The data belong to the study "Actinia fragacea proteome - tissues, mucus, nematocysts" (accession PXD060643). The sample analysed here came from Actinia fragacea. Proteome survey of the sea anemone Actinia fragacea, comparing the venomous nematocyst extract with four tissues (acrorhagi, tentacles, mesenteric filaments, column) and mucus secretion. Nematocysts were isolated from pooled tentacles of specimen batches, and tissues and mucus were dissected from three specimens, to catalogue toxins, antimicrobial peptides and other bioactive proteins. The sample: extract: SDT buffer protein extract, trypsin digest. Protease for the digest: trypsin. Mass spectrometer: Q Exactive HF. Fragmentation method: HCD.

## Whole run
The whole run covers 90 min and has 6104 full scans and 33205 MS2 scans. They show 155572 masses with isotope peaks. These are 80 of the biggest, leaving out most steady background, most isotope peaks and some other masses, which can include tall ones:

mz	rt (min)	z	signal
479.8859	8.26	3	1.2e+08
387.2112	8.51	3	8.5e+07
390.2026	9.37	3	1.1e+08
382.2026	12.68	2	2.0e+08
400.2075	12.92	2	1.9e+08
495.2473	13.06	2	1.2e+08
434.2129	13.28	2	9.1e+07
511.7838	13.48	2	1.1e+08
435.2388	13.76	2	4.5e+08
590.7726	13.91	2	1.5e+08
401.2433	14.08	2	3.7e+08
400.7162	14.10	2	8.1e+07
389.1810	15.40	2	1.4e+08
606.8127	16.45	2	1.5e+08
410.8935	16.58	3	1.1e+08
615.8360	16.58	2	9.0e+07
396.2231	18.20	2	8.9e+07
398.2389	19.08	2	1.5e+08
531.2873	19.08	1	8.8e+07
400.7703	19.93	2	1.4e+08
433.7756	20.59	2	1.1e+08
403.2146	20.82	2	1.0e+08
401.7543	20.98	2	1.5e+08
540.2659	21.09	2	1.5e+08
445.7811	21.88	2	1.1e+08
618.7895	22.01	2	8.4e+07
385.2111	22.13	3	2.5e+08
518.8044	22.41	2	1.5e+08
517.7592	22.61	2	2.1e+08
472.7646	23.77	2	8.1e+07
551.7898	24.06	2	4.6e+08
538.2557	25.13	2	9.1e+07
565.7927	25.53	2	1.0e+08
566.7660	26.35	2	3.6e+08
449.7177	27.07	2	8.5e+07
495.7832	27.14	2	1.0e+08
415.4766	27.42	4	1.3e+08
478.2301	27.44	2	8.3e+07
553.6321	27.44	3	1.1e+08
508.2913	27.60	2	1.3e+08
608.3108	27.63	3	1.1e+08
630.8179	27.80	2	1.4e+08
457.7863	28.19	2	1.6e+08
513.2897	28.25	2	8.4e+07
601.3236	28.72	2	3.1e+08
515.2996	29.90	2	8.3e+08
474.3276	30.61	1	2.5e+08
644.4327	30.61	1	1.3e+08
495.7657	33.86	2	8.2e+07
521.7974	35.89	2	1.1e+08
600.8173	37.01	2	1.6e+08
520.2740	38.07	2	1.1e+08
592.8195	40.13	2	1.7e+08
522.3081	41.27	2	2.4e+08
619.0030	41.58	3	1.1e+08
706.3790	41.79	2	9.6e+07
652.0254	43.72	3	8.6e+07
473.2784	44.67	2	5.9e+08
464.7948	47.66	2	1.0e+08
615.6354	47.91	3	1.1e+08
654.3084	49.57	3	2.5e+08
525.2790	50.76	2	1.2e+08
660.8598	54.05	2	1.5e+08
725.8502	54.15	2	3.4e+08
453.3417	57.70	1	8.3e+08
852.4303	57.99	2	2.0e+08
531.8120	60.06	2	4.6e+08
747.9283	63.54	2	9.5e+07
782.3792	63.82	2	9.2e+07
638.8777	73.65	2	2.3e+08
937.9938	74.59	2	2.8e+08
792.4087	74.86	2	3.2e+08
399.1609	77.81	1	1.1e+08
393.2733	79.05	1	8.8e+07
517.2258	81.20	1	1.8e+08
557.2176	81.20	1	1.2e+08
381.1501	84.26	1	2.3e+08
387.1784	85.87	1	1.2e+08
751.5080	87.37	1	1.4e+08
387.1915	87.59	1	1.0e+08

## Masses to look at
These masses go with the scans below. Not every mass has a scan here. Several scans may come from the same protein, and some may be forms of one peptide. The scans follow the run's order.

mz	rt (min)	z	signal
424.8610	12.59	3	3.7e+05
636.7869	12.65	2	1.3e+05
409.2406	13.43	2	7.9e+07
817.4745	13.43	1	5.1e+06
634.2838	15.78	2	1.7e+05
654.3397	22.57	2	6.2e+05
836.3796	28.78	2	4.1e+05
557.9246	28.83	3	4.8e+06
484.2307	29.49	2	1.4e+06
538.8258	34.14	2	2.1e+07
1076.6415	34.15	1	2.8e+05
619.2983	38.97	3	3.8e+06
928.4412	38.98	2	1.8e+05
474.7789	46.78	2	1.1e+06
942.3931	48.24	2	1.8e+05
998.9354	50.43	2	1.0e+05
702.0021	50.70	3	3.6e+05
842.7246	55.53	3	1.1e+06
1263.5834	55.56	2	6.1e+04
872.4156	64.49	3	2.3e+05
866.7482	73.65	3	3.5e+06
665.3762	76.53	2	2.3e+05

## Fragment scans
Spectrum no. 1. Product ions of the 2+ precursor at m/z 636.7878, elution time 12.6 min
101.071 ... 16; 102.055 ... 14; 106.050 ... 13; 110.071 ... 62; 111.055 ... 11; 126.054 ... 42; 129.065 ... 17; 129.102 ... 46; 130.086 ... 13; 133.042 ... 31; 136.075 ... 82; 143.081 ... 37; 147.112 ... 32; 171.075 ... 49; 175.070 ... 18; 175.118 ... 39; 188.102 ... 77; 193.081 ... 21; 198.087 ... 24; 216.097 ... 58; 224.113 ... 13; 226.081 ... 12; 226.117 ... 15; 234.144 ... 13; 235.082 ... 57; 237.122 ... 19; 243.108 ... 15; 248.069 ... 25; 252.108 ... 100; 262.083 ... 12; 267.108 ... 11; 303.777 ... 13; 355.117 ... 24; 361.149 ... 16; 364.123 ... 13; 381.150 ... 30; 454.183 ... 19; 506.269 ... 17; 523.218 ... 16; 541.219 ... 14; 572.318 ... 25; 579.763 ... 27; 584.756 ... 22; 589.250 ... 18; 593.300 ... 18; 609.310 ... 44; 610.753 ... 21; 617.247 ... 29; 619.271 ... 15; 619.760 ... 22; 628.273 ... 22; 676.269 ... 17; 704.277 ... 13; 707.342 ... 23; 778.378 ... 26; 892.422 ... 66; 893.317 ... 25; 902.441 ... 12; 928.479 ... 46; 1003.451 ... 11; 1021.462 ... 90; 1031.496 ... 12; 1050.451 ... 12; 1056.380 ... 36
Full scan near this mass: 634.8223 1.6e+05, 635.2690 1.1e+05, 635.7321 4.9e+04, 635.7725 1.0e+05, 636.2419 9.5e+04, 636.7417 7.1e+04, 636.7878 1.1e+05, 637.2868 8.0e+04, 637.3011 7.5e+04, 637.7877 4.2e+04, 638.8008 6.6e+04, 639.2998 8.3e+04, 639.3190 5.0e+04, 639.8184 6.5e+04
Candidate: NHENANSPFSR
Reliability: 0.99
Identified fragments: {"y1": 175.118, "y4": 506.269, "y5": 593.300, "y6": 707.342, "y7": 778.378, "y8": 892.422, "y9": 1021.462, "y10^2+": 579.763, "b2": 252.108, "b3": 381.150, "y9-H2O": 1003.451, "b2-NH3": 235.082, "b3-NH3": 364.123, "b10-NH3^2+": 541.219, "a2": 224.113, "parent-NH3^2+": 628.273, "imm. E": 102.055, "imm. H": 110.071}

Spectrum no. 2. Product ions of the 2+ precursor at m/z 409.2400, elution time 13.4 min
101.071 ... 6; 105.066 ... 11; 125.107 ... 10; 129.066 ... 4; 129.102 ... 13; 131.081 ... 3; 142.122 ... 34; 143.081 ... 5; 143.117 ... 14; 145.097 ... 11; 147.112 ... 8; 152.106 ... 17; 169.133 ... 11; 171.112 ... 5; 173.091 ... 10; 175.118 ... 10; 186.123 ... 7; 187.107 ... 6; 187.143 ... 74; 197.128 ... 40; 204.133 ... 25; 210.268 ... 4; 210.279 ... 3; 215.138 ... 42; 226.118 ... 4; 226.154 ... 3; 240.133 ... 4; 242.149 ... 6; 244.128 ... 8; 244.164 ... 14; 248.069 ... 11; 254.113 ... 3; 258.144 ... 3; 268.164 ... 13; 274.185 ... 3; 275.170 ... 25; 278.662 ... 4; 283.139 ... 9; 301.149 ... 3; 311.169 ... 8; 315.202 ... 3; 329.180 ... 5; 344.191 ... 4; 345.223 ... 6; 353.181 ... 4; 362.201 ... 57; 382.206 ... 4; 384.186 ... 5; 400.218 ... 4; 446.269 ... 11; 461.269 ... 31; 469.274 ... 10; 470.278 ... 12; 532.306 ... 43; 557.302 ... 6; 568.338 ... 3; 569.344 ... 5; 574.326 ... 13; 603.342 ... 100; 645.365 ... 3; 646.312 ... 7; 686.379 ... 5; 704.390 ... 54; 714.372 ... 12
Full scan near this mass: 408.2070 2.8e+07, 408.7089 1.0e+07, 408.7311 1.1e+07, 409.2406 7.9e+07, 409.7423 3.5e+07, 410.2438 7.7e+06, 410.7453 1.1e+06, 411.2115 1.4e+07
Candidate: LTAAVSAGK
Reliability: 0.99
Identified fragments: {"y1": 147.112, "y2": 204.133, "y3": 275.170, "y4": 362.201, "y5": 461.269, "y6": 532.306, "y7": 603.342, "y8": 704.390, "b2": 215.138, "y1-H2O": 129.102, "y2-H2O": 186.123, "y2-NH3": 187.107, "y3-NH3": 258.144, "y4-H2O": 344.191, "y4-NH3^2+": 173.091, "y8-H2O": 686.379, "b2-H2O": 197.128, "b3-H2O": 268.164, "a2": 187.143, "int. AG-CO": 101.071, "int. AG": 129.066, "int. AA": 143.081, "int. AV-CO": 143.117, "int. AV": 171.112, "int. TAA-H2O": 226.118, "int. AAV": 242.149, "int. TAA": 244.128, "int. AAVS": 329.180}

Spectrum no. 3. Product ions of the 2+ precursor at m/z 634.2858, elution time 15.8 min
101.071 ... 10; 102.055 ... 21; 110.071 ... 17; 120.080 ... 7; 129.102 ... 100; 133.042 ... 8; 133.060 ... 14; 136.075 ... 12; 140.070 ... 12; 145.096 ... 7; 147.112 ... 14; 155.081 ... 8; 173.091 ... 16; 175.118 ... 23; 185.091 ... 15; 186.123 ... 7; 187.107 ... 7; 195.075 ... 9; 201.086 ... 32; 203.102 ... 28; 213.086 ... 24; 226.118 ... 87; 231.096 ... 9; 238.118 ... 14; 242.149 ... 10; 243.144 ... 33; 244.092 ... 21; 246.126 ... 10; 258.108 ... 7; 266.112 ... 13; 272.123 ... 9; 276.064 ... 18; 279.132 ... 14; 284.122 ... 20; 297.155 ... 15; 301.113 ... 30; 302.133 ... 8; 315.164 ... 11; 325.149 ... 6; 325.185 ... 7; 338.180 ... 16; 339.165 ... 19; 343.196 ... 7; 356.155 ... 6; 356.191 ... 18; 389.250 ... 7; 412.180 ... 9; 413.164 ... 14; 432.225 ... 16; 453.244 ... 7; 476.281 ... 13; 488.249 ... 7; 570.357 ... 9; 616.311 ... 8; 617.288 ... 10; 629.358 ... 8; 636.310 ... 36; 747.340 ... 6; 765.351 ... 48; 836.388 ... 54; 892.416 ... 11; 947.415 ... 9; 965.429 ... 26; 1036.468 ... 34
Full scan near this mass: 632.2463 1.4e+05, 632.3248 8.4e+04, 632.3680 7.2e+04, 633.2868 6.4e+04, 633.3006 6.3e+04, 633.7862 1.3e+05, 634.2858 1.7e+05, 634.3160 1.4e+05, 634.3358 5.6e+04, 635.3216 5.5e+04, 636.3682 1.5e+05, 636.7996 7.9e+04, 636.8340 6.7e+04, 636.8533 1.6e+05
Candidate: ETAEAEC(cam)STLR isolated at M+1
Reliability: 0.99
Identified fragments: {"y1": 175.118, "y3": 389.250, "y4": 476.281, "y5": 636.310, "y6": 765.351, "y7": 836.388, "y8": 965.429, "y9": 1036.468, "b2": 231.096, "b3": 302.133, "y6-H2O": 747.340, "y8-H2O": 947.415, "b2-H2O": 213.086, "b3-H2O": 284.122, "b4-H2O": 413.164, "a1": 102.055, "a2": 203.102, "int. AEA": 272.123, "imm. C(cam)": 133.042}

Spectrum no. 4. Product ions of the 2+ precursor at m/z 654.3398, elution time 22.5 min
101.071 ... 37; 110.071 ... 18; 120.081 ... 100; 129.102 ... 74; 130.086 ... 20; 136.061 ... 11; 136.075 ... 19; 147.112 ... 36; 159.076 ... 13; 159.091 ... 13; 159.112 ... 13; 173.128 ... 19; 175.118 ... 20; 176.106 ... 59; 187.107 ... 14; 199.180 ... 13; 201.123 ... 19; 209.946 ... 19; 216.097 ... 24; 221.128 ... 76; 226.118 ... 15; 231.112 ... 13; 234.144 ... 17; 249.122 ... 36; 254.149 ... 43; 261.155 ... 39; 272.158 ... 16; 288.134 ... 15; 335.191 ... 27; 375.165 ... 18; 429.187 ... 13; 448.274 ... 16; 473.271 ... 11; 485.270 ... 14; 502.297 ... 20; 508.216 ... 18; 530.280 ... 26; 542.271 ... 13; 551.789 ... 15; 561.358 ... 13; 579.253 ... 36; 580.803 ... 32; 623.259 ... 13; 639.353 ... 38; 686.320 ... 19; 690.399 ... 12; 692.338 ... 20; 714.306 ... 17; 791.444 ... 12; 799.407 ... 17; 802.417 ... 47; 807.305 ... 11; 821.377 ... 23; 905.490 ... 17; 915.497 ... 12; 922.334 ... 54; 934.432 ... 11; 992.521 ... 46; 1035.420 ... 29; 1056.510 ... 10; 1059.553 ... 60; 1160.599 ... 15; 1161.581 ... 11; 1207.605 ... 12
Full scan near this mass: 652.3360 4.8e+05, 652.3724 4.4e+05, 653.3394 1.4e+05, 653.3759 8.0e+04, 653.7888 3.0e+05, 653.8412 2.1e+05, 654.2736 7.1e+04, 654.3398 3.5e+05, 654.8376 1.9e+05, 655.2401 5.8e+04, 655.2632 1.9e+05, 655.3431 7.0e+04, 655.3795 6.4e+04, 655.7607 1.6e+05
Candidate: VSQSNTELLTSK isolated at M+1
Reliability: 0.80
Competing matches: VSQ(deam)SNTELLTSK (0.10)
A deamidated peptide is hard to tell from a heavier isotope of the unmodified one.
Identified fragments, taking the likeliest candidate: {"y1": 147.112, "y2": 234.144, "y3": 335.191, "y4": 448.274, "y5": 561.358, "y6": 690.399, "y7": 791.444, "y8": 905.490, "y9": 992.521, "y11": 1207.605, "b2": 187.107, "y1-H2O": 129.102, "y1-NH3": 130.086, "y10-H2O^2+": 551.789, "b10-NH3": 1056.510, "a2": 159.112, "imm. Q": 101.071}

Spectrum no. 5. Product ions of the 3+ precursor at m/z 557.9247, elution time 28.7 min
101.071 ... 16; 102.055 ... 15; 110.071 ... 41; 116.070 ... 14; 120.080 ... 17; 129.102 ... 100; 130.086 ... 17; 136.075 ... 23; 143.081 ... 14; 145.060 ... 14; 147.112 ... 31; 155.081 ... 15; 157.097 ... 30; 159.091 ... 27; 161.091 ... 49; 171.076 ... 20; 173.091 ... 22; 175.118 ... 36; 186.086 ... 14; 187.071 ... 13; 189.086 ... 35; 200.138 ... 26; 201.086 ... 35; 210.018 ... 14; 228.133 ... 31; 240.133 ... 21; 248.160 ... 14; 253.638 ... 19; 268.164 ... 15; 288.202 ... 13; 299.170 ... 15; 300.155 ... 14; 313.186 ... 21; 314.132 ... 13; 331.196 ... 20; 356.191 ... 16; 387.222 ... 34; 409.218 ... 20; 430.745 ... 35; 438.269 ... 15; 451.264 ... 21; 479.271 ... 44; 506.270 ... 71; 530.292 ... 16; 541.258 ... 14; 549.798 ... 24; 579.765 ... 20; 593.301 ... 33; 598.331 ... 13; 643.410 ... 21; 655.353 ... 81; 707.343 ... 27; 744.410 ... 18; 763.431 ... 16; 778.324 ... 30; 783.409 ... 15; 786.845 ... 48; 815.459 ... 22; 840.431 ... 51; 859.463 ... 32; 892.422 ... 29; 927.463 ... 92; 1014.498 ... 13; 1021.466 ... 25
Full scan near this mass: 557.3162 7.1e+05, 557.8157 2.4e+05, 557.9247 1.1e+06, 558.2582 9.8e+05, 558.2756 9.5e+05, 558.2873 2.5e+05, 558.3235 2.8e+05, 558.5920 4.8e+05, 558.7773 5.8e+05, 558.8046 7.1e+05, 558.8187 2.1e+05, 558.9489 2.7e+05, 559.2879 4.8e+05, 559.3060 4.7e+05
Compared with scan 1, this peptide measures about 399.19 Da heavier. Shared peaks include scan 1's y1, y4, y5, y6, y8, y9 and y10^2+.
Candidate: VGGWNHENANSPFSR
Reliability: 0.99
Identified fragments: {"y1": 175.118, "y3": 409.218, "y4": 506.270, "y4^2+": 253.638, "y5": 593.301, "y6": 707.343, "y8": 892.422, "y9": 1021.466, "y10^2+": 579.765, "y14^2+": 786.845, "b2": 157.097, "a2": 129.102, "imm. E": 102.055, "imm. H": 110.071, "imm. F": 120.080, "imm. W": 159.091}

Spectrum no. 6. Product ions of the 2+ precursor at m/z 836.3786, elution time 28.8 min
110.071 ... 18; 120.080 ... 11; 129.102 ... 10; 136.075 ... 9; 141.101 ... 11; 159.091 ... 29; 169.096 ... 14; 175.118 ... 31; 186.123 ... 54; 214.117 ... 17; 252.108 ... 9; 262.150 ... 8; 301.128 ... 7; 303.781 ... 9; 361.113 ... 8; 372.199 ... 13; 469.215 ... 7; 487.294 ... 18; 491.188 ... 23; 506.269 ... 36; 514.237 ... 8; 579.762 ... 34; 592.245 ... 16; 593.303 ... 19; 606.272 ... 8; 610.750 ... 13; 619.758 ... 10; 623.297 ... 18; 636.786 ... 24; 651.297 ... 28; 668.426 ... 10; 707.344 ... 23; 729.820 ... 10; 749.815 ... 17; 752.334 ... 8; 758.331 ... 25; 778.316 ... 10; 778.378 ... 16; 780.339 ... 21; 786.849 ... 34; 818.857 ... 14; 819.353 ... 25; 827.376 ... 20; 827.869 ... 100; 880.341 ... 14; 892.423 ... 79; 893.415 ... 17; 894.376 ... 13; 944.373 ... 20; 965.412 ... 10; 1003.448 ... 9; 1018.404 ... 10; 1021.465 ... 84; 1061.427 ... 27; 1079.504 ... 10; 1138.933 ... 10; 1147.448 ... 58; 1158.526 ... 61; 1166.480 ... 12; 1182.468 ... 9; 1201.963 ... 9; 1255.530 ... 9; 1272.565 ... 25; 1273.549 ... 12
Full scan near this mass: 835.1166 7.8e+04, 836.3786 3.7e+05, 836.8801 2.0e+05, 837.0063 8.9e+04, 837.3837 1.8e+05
Same neutral mass as scan 5, at another charge and at about the same time. Recurring here: scan 5's y1, y4, y5, y6, y8, y9, y10^2+ and y14^2+.
Candidate: VGGWNHENANSPFSR
Reliability: 0.99
Identified fragments: {"y1": 175.118, "y2": 262.150, "y4": 506.269, "y5": 593.303, "y6": 707.344, "y7": 778.378, "y8": 892.423, "y9": 1021.465, "y10": 1158.526, "y10^2+": 579.762, "y11": 1272.565, "y11^2+": 636.786, "y12^2+": 729.820, "y13^2+": 758.331, "y14^2+": 786.849, "b3": 214.117, "b5": 514.237, "b6": 651.297, "b7": 780.339, "b8": 894.376, "b9": 965.412, "b11": 1166.480, "y9-H2O": 1003.448, "y11-NH3": 1255.530, "y13-NH3^2+": 749.815, "a2": 129.102, "a3": 186.123, "a6": 623.297, "parent-H2O^2+": 827.376, "parent-NH3^2+": 827.869, "int. NH": 252.108, "int. WN": 301.128, "imm. H": 110.071, "imm. F": 120.080, "imm. W": 159.091}

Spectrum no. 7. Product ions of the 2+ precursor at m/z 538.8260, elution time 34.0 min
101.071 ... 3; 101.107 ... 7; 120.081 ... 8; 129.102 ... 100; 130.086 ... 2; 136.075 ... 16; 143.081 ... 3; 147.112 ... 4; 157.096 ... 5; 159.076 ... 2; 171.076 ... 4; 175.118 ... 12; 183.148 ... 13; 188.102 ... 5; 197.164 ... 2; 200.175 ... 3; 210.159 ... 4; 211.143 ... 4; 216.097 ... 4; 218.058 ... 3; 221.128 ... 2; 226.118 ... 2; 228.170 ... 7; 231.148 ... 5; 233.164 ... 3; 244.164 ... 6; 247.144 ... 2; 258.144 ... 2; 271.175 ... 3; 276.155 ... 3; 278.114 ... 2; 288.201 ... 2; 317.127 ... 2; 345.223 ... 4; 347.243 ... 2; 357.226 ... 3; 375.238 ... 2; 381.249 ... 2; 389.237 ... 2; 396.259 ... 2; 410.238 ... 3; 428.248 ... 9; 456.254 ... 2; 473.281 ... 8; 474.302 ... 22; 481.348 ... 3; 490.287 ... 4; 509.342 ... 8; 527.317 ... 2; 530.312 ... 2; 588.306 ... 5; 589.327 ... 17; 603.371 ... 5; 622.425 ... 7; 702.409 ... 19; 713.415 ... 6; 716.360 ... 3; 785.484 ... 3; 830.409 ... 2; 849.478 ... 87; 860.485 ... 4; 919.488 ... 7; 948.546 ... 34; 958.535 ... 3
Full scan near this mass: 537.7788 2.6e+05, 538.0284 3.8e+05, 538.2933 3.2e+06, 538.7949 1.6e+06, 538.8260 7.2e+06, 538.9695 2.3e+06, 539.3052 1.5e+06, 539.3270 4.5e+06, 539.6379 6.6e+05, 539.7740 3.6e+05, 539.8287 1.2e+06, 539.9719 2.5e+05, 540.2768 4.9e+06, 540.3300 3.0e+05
Candidate: KVFIDSVIR
Reliability: 0.99
Identified fragments: {"y1": 175.118, "y2": 288.201, "y4": 474.302, "y5": 589.327, "y6": 702.409, "y7": 849.478, "y8": 948.546, "b2": 228.170, "b3": 375.238, "y2-NH3": 271.175, "b2-H2O": 210.159, "b2-NH3": 211.143, "b3-H2O": 357.226, "a1": 101.107, "a2": 200.175, "a3": 347.243, "parent-NH3^2+": 530.312, "int. VF": 247.144, "imm. F": 120.081}

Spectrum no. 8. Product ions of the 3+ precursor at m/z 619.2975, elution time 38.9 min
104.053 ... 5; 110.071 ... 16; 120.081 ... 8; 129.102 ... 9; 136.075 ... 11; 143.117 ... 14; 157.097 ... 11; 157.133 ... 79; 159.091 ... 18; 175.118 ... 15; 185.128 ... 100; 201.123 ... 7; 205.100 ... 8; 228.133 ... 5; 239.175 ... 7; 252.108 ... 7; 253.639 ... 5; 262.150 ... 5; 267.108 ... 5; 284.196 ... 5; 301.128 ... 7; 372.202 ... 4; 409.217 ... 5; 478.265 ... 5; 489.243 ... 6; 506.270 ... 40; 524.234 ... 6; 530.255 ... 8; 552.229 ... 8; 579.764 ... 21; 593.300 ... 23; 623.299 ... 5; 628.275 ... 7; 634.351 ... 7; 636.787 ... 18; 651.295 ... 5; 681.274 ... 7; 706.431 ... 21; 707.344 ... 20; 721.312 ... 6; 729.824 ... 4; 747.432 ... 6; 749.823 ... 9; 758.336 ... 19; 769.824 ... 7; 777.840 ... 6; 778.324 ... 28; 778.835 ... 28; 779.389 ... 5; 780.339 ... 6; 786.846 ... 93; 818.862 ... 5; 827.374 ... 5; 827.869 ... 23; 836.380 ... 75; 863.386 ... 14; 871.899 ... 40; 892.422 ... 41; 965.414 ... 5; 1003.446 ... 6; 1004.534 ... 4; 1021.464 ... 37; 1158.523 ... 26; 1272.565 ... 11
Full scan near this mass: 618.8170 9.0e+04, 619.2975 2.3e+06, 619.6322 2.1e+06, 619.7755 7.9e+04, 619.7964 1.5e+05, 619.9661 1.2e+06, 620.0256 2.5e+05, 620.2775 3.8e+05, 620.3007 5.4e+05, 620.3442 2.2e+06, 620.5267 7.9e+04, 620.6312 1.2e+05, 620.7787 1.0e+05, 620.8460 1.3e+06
Against scan 5, this peptide measures about 184.12 Da heavier. Shared peaks include that scan's y4, y4^2+, y5, y6, y8, y9, y10^2+ and y14^2+.
Candidate: IAVGGWNHENANSPFSR
Reliability: 0.99
Identified fragments: {"y1": 175.118, "y2": 262.150, "y3": 409.217, "y4": 506.270, "y4^2+": 253.639, "y5": 593.300, "y6": 707.344, "y8": 892.422, "y9": 1021.464, "y10": 1158.523, "y10^2+": 579.764, "y11": 1272.565, "y11^2+": 636.787, "y12^2+": 729.824, "y13^2+": 758.336, "y14^2+": 786.846, "y15^2+": 836.380, "y16^2+": 871.899, "b2": 185.128, "b3": 284.196, "y4-NH3": 489.243, "y9-H2O": 1003.446, "y11-NH3^2+": 628.275, "y12-NH3^2+": 721.312, "y13-NH3^2+": 749.823, "y14-H2O^2+": 777.840, "y15-H2O^2+": 827.374, "y15-NH3^2+": 827.869, "y16-NH3^2+": 863.386, "a2": 157.133, "int. VG-CO": 129.102, "int. VG": 157.097, "int. AVG": 228.133, "int. NH": 252.108, "int. HE": 267.108, "int. WN": 301.128, "imm. H": 110.071, "imm. F": 120.081, "imm. W": 159.091}

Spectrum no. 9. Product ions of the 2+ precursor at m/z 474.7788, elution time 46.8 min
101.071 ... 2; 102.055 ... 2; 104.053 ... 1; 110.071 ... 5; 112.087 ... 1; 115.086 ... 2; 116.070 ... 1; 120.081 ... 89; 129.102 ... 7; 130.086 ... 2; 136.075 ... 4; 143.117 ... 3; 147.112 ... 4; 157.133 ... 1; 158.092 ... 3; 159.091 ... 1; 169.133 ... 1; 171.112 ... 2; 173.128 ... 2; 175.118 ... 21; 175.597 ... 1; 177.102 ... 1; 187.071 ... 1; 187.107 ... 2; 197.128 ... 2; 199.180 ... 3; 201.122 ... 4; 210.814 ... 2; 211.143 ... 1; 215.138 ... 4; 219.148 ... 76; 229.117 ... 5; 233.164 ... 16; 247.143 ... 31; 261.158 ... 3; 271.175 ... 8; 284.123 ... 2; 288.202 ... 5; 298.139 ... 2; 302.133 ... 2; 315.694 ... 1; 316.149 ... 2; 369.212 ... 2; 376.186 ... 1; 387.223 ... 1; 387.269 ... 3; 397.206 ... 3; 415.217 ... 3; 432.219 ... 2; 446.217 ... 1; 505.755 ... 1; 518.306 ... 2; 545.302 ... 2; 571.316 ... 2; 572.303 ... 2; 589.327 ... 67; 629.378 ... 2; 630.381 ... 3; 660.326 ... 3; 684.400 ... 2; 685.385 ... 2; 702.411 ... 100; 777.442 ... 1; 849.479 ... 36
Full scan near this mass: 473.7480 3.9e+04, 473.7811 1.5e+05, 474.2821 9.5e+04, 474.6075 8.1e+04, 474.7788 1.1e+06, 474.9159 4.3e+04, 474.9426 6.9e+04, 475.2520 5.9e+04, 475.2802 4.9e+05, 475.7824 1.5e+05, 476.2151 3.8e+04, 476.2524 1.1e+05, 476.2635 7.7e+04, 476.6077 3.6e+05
Compared with scan 7, this peptide measures about 128.09 Da lighter. Shared peaks include that scan's y1, y2, y5, y6 and y7. Moved by the same mass: that scan's b3 to 247.143 (b2 here).
Candidate: VFIDSVIR
Reliability: 0.95
Identified fragments: {"y1": 175.118, "y2": 288.202, "y3": 387.269, "y5": 589.327, "y6": 702.411, "y7": 849.479, "b2": 247.143, "y1-NH3": 158.092, "y2-NH3": 271.175, "y5-H2O": 571.316, "y5-NH3": 572.303, "y6-H2O": 684.400, "y6-NH3": 685.385, "a2": 219.148, "int. SV": 187.107, "int. ID-CO": 201.122, "int. ID": 229.117, "int. FI-CO": 233.164, "int. FI": 261.158, "int. DSV-H2O": 284.123, "int. IDS-H2O": 298.139, "int. DSV": 302.133, "int. IDS": 316.149, "int. FID": 376.186, "int. IDSV": 415.217, "imm. R-NH3": 112.087, "imm. F": 120.081}

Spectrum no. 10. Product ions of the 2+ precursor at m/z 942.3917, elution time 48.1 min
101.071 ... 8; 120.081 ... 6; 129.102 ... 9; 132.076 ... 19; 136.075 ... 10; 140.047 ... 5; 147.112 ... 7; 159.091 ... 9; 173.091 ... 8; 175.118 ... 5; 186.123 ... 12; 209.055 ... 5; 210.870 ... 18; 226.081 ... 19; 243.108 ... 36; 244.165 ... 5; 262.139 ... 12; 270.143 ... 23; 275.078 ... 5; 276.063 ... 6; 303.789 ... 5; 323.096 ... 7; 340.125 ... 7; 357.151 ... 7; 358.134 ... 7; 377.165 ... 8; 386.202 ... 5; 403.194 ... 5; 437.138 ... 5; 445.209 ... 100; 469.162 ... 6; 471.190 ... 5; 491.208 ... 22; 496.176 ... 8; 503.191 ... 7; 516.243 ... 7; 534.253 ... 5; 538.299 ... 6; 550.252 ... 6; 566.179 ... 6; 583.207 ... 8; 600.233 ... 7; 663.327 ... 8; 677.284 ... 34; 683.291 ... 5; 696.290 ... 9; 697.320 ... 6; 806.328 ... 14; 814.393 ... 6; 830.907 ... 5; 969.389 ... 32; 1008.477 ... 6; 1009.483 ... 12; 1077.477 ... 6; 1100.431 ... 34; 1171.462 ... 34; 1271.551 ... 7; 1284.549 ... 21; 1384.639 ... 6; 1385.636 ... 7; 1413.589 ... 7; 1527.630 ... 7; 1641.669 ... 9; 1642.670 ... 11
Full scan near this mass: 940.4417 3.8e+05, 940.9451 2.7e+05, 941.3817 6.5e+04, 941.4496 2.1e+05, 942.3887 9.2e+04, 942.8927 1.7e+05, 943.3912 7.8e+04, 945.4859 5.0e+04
Candidate: NQNNELAMYEWNDDK
Reliability: 0.99
Identified fragments: {"y1": 147.112, "y2": 262.139, "y3": 377.165, "y4": 491.208, "y5": 677.284, "y6": 806.328, "y7": 969.389, "y8": 1100.431, "y9": 1171.462, "y10": 1284.549, "y11": 1413.589, "y12": 1527.630, "y13": 1641.669, "b2": 243.108, "b3": 357.151, "b4": 471.190, "b5": 600.233, "y1-H2O": 129.102, "b2-NH3": 226.081, "b3-NH3": 340.125, "b5-NH3": 583.207, "b6-NH3": 696.290, "int. NNE": 358.134, "int. ELAM": 445.209, "imm. Q": 101.071, "imm. Y": 136.075, "imm. W": 159.091, "y13 isotope": 1642.670}

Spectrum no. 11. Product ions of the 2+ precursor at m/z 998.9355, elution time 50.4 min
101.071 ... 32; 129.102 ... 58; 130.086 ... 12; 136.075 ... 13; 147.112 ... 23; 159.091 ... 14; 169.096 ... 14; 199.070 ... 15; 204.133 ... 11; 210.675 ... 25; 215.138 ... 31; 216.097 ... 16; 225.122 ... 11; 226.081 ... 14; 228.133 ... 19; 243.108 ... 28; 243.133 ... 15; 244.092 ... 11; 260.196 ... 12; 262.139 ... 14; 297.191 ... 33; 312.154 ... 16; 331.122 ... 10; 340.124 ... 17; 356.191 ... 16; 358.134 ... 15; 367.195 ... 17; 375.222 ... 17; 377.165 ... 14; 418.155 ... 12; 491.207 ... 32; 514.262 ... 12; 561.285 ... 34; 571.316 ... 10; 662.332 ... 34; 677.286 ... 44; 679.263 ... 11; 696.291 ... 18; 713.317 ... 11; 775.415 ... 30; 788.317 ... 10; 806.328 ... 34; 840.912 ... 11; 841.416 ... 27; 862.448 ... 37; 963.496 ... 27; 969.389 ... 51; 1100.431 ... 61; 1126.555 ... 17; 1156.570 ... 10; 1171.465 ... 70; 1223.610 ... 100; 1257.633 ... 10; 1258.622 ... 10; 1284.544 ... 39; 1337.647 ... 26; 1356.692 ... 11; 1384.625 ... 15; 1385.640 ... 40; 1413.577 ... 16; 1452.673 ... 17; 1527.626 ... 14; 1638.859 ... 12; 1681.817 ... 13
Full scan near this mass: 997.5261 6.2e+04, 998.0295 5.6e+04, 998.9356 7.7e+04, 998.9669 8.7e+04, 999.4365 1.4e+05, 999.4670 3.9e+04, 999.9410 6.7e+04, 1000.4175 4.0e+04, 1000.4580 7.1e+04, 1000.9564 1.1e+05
Against scan 10, this peptide measures about 113.09 Da heavier. Recurring here: that scan's y4, y5, y6, y7, y8, y9, y10 and y12. Moved by the same mass: scan 10's b2 to 356.191 (b3 here), b5 to 713.317 (b6 here).
Candidate: INQNNELAMYEWNDDK
Reliability: 0.99
Identified fragments: {"y1": 147.112, "y2": 262.139, "y3": 377.165, "y4": 491.207, "y5": 677.286, "y6": 806.328, "y7": 969.389, "y8": 1100.431, "y9": 1171.465, "y10": 1284.544, "y12": 1527.626, "b2": 228.133, "b3": 356.191, "b6": 713.317, "y1-H2O": 129.102, "y1-NH3": 130.086, "y6-H2O": 788.317, "b6-NH3": 696.291, "int. NNE-H2O": 340.124, "int. NNE": 358.134, "imm. Q": 101.071, "imm. Y": 136.075, "imm. W": 159.091}

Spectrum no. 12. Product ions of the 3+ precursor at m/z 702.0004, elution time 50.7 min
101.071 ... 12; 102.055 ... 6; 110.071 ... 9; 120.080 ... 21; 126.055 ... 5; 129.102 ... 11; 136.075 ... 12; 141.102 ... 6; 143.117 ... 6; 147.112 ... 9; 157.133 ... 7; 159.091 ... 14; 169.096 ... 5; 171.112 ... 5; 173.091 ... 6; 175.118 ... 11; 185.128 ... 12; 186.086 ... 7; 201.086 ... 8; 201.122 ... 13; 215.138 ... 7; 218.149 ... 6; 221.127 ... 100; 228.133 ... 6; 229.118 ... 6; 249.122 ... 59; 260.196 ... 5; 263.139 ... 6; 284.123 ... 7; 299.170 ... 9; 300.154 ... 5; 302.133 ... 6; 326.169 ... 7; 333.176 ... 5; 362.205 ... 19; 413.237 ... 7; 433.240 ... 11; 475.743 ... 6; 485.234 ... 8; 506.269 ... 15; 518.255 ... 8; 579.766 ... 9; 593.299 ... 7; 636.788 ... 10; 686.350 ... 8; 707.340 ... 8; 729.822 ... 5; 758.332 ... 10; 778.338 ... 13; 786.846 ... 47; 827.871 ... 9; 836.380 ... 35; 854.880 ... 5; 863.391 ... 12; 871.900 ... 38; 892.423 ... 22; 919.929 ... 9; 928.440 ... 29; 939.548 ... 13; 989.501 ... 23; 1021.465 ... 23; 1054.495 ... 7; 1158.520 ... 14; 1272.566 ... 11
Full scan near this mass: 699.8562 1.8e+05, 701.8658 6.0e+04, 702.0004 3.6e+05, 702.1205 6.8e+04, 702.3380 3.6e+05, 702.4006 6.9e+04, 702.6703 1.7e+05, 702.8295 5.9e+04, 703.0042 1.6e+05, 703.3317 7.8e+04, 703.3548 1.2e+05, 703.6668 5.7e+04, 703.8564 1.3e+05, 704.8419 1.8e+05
Compared with scan 8, this peptide measures about 248.11 Da heavier. Shared peaks include scan 8's y10^2+, y11, y11^2+, y12^2+, y13^2+, y14^2+, y15^2+ and y16^2+. Shifted by that mass: that scan's b2 to 433.240 (b4 here).
Candidate: TFIAVGGWNHENANSPFSR
Reliability: 0.99
Identified fragments: {"y1": 175.118, "y4": 506.269, "y5": 593.299, "y6": 707.340, "y8": 892.423, "y9": 1021.465, "y10": 1158.520, "y10^2+": 579.766, "y11": 1272.566, "y11^2+": 636.788, "y12^2+": 729.822, "y13^2+": 758.332, "y14^2+": 786.846, "y15^2+": 836.380, "y16^2+": 871.900, "y17^2+": 928.440, "b2": 249.122, "b3": 362.205, "b4": 433.240, "y14-NH3^2+": 778.338, "y15-NH3^2+": 827.871, "y16-NH3^2+": 863.391, "y17-NH3^2+": 919.929, "a2": 221.127, "int. AV-CO": 143.117, "int. IA-CO": 157.133, "int. AV": 171.112, "int. IA": 185.128, "int. NA": 186.086, "int. AVG": 228.133, "imm. E": 102.055, "imm. H": 110.071, "imm. F": 120.080, "imm. W": 159.091}

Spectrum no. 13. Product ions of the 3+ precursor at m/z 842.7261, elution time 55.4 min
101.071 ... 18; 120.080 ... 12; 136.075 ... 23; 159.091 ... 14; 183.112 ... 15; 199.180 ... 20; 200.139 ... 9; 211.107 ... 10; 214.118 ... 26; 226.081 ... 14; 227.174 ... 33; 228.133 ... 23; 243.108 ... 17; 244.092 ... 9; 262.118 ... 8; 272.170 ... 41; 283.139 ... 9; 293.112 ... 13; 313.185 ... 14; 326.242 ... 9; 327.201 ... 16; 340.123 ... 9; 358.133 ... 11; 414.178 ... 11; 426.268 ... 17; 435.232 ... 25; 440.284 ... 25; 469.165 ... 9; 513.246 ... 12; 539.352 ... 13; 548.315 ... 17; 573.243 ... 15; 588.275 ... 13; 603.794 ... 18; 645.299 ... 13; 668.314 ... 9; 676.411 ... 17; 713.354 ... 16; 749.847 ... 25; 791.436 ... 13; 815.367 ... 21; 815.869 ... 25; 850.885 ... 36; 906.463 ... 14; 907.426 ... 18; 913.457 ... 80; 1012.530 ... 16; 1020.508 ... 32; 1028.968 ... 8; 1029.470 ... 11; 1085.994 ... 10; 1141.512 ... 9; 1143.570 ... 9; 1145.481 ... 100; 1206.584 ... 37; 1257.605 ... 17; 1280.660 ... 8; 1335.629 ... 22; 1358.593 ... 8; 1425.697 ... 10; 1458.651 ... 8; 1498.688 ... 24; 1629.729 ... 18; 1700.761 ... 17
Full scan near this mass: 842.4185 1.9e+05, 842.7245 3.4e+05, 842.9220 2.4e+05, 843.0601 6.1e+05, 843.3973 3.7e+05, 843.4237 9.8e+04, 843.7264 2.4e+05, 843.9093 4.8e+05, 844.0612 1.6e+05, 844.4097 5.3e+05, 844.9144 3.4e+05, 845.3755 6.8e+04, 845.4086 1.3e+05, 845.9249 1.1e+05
Relative to scan 11, this peptide measures about 529.30 Da heavier. Recurring here: that scan's b2. Moved by the same mass: scan 11's y1 to 676.411 (y5 here), y2 to 791.436 (y6 here), y3 to 906.463 (y7 here), y4 to 1020.508 (y8 here), y5 to 1206.584 (y9 here).
Candidate: INQNNELAMYEWNDDKLYPR
Reliability: 0.99
Identified fragments: {"y2": 272.170, "y3": 435.232, "y4": 548.315, "y5": 676.411, "y6": 791.436, "y7": 906.463, "y8": 1020.508, "y9": 1206.584, "y9^2+": 603.794, "y10": 1335.629, "y10^2+": 668.314, "y11": 1498.688, "y11^2+": 749.847, "y12": 1629.729, "y12^2+": 815.367, "y13": 1700.761, "y13^2+": 850.885, "y14^2+": 907.426, "y16^2+": 1028.968, "y17^2+": 1085.994, "b2": 228.133, "y18-NH3^2+": 1141.512, "b2-NH3": 211.107, "a2": 200.139, "int. NE-H2O": 226.081, "int. NQ": 243.108, "int. NE": 244.092, "int. YE": 293.112, "int. NNE-H2O": 340.123, "int. NNE": 358.133, "imm. Q": 101.071, "imm. Y": 136.075, "imm. W": 159.091, "y12^2+ isotope": 815.869, "y16^2+ isotope": 1029.470}

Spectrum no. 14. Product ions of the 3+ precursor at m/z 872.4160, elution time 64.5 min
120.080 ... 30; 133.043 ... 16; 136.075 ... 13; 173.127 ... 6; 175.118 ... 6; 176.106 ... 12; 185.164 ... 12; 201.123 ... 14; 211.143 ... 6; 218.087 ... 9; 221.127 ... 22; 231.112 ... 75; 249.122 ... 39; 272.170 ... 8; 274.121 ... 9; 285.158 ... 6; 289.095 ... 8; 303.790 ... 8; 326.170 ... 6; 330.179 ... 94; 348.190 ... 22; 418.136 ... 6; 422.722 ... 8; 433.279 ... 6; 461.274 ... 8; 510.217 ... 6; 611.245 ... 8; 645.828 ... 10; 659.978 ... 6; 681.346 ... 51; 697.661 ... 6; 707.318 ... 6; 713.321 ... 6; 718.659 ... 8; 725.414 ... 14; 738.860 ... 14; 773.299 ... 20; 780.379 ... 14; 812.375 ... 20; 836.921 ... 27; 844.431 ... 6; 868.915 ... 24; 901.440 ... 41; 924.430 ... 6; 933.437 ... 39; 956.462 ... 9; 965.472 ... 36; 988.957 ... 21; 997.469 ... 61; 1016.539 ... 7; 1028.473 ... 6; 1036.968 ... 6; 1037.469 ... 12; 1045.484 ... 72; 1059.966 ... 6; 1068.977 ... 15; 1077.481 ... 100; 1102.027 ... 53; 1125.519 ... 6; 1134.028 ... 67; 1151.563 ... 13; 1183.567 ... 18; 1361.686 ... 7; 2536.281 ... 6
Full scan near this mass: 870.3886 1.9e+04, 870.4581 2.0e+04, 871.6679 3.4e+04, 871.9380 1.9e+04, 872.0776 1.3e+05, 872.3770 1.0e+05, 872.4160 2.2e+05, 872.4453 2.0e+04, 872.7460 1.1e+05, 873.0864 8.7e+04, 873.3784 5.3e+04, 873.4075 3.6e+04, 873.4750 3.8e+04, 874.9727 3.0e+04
Candidate: FTVLC(cam)QELM(ox)N(deam)AFVAEGQSSGRPR isolated at M+1
Reliability: 0.90
Identified fragments: {"y1": 175.118, "y2": 272.170, "y6^2+": 330.179, "y8": 844.431, "y8^2+": 422.722, "y12^2+": 645.828, "y13": 1361.686, "y13^2+": 681.346, "y14^2+": 738.860, "y15^2+": 812.375, "y16^2+": 868.915, "y17^2+": 933.437, "y18^2+": 997.469, "y19^2+": 1077.481, "y20^2+": 1134.028, "y21^2+": 1183.567, "b2": 249.122, "b3": 348.190, "b4": 461.274, "y15-CH4SO^2+": 780.379, "y16-CH4SO^2+": 836.921, "y17-CH4SO^2+": 901.440, "y17-H2O^2+": 924.430, "y18-CH4SO^2+": 965.472, "y18-NH3^2+": 988.957, "y19-CH4SO^2+": 1045.484, "y19-NH3^2+": 1068.977, "y20-CH4SO^2+": 1102.027, "y20-NH3^2+": 1125.519, "y21-CH4SO^2+": 1151.563, "b2-H2O": 231.112, "a2": 221.127, "a4": 433.279, "int. TV-CO": 173.127, "int. TV": 201.123, "int. LC(cam)": 274.121, "int. C(cam)Q": 289.095, "int. C(cam)QE": 418.136, "imm. F": 120.080, "imm. C(cam)": 133.043}

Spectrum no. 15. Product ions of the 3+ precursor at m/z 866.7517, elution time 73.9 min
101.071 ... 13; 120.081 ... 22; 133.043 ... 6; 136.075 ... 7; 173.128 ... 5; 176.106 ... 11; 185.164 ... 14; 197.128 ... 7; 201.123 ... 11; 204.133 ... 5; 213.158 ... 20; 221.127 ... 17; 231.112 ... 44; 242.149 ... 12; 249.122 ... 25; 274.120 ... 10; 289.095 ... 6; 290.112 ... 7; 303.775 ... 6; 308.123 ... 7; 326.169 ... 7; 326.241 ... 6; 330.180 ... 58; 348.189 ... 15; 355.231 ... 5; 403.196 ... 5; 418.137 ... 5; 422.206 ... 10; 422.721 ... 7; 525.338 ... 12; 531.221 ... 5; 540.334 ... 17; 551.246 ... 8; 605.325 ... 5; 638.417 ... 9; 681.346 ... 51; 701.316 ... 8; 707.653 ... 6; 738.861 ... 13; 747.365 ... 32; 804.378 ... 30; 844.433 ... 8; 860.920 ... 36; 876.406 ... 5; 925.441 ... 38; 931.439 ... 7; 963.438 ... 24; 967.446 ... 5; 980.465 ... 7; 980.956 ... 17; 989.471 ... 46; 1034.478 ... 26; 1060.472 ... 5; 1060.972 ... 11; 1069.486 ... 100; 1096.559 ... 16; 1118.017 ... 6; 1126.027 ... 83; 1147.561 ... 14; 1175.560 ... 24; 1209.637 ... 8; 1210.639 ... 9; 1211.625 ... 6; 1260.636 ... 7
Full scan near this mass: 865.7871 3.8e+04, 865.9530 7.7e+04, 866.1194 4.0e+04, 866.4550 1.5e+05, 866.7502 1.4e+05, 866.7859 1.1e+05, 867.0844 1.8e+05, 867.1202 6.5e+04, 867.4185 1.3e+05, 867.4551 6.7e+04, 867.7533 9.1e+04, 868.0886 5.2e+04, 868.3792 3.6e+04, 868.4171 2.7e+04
Candidate: FTVLC(cam)QELMN(deam)AFVAEGQSSGRPR
Reliability: 0.98
Identified fragments: {"y6^2+": 330.180, "y8": 844.433, "y8^2+": 422.721, "y13^2+": 681.346, "y14^2+": 738.861, "y15^2+": 804.378, "y16^2+": 860.920, "y17^2+": 925.441, "y18^2+": 989.471, "y19^2+": 1069.486, "y20^2+": 1126.027, "y21^2+": 1175.560, "b2": 249.122, "b3": 348.189, "y18-H2O^2+": 980.465, "y18-NH3^2+": 980.956, "y19-H2O^2+": 1060.472, "y19-NH3^2+": 1060.972, "b2-H2O": 231.112, "a2": 221.127, "int. TV-CO": 173.128, "int. VL-CO": 185.164, "int. TV": 201.123, "int. VL": 213.158, "int. LC(cam)": 274.120, "int. C(cam)Q": 289.095, "int. C(cam)QE": 418.137, "int. LC(cam)QE": 531.221, "imm. Q": 101.071, "imm. F": 120.081, "imm. C(cam)": 133.043}

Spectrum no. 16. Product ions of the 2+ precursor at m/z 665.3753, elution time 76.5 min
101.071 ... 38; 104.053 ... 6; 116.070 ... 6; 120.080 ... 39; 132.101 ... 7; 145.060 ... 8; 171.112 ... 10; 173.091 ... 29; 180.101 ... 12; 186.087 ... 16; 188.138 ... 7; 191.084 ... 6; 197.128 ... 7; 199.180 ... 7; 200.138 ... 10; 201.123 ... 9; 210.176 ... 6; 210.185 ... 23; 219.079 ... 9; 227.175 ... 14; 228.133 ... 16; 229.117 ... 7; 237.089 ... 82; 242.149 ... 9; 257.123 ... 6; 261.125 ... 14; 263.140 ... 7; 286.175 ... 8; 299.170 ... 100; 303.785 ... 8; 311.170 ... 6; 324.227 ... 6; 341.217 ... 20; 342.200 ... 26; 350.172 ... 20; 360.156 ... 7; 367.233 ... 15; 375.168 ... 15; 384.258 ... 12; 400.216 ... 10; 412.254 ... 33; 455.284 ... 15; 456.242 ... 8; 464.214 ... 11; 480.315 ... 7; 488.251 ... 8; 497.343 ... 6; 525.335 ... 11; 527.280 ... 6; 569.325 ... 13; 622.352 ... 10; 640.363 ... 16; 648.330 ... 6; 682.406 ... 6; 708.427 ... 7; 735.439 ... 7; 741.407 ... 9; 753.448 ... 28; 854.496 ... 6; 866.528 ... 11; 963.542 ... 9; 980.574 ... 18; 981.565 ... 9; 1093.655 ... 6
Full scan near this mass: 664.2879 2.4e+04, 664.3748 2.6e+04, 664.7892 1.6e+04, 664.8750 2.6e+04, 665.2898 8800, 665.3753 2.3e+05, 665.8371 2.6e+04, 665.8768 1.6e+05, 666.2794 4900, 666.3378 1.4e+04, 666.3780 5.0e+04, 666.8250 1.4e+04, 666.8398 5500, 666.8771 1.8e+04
Candidate: IGQILDLINLM(ox)A
Reliability: 0.99
Identified fragments: {"y2": 237.089, "y3": 350.172, "y4": 464.214, "b2": 171.112, "b3": 299.170, "b4": 412.254, "b5": 525.335, "b6": 640.363, "b7": 753.448, "b8": 866.528, "b9": 980.574, "b10": 1093.655, "y2-CH4SO": 173.091, "y2-H2O": 219.079, "y3-CH4SO": 286.175, "y4-CH4SO": 400.216, "y7-CH4SO": 741.407, "y8-CH4SO": 854.496, "b6-H2O": 622.352, "b7-H2O": 735.439, "b9-NH3": 963.542, "a4": 384.258, "a5": 497.343, "int. GQ": 186.087, "int. IL-CO": 199.180, "int. IN-CO": 200.138, "int. LD-CO": 201.123, "int. IL": 227.175, "int. IN": 228.133, "int. LD": 229.117, "int. QI": 242.149, "int. LM(ox)": 261.125, "int. LIN": 341.217, "int. ILD": 342.200, "int. NLM(ox)": 375.168, "int. ILDL": 455.284, "int. DLIN": 456.242, "int. INLM(ox)": 488.251, "imm. Q": 101.071, "imm. M": 104.053}

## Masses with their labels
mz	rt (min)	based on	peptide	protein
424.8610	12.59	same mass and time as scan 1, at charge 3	NHENANSPFSR	Chitinase-3-like protein 1 (A0A6P8H3L0)
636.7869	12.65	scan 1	NHENANSPFSR	Chitinase-3-like protein 1 (A0A6P8H3L0)
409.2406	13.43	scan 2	LTAAVSAGK	Chitinase-3-like protein 1 (A0A6P8H3L0)
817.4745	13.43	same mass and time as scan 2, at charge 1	LTAAVSAGK	Chitinase-3-like protein 1 (A0A6P8H3L0)
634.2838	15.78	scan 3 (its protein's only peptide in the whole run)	ETAEAEC(cam)STLR isolated at M+1	Outer dense fiber protein 2-like (A0A6P8IUH0) (rests on one peptide)
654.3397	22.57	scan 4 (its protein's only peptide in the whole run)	VSQSNTELLTSK isolated at M+1 (uncertain)	Outer dense fiber protein 2-like (A0A6P8IUH0) (rests on one peptide)
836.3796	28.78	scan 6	VGGWNHENANSPFSR	Chitinase-3-like protein 1 (A0A6P8H3L0)
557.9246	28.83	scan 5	VGGWNHENANSPFSR	Chitinase-3-like protein 1 (A0A6P8H3L0)
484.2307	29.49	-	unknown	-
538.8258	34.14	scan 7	KVFIDSVIR	Chitinase-3-like protein 1 (A0A6P8H3L0)
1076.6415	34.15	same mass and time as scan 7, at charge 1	KVFIDSVIR	Chitinase-3-like protein 1 (A0A6P8H3L0)
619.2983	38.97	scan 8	IAVGGWNHENANSPFSR	Chitinase-3-like protein 1 (A0A6P8H3L0)
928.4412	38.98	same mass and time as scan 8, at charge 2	IAVGGWNHENANSPFSR	Chitinase-3-like protein 1 (A0A6P8H3L0)
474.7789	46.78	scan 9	VFIDSVIR	Chitinase-3-like protein 1 (A0A6P8H3L0)
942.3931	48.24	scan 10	NQNNELAMYEWNDDK	Chitinase-3-like protein 1 (A0A6P8H3L0)
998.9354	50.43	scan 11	INQNNELAMYEWNDDK	Chitinase-3-like protein 1 (A0A6P8H3L0)
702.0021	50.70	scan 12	TFIAVGGWNHENANSPFSR	Chitinase-3-like protein 1 (A0A6P8H3L0)
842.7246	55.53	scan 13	INQNNELAMYEWNDDKLYPR	Chitinase-3-like protein 1 (A0A6P8H3L0)
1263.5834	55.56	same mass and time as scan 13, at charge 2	INQNNELAMYEWNDDKLYPR	Chitinase-3-like protein 1 (A0A6P8H3L0)
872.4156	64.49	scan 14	FTVLC(cam)QELM(ox)N(deam)AFVAEGQSSGRPR isolated at M+1	Chitinase-3-like protein 1 (A0A6P8H3L0)
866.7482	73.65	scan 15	FTVLC(cam)QELMN(deam)AFVAEGQSSGRPR	Chitinase-3-like protein 1 (A0A6P8H3L0)
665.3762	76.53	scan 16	IGQILDLINLM(ox)A	Chitinase-3-like protein 1 (A0A6P8H3L0)

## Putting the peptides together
- Scans 1, 2, 5, 6, 7, 8, 9, 10, 11, 12, 13, 14, 15 and 16: 12 peptides of Chitinase-3-like protein 1 (LOC116288313, A0A6P8H3L0, Actinia tenebrosa). These scans cover residues 58-77, 90-108, 117-125, 156-178, 181-189 and 201-212 of its 471 residues.
- Scans 3 and 4: 2 peptides of Outer dense fiber protein 2-like (LOC116304927, A0A6P8IUH0, Actinia tenebrosa). These scans cover residues 268-278 and 294-305 of its 610 residues.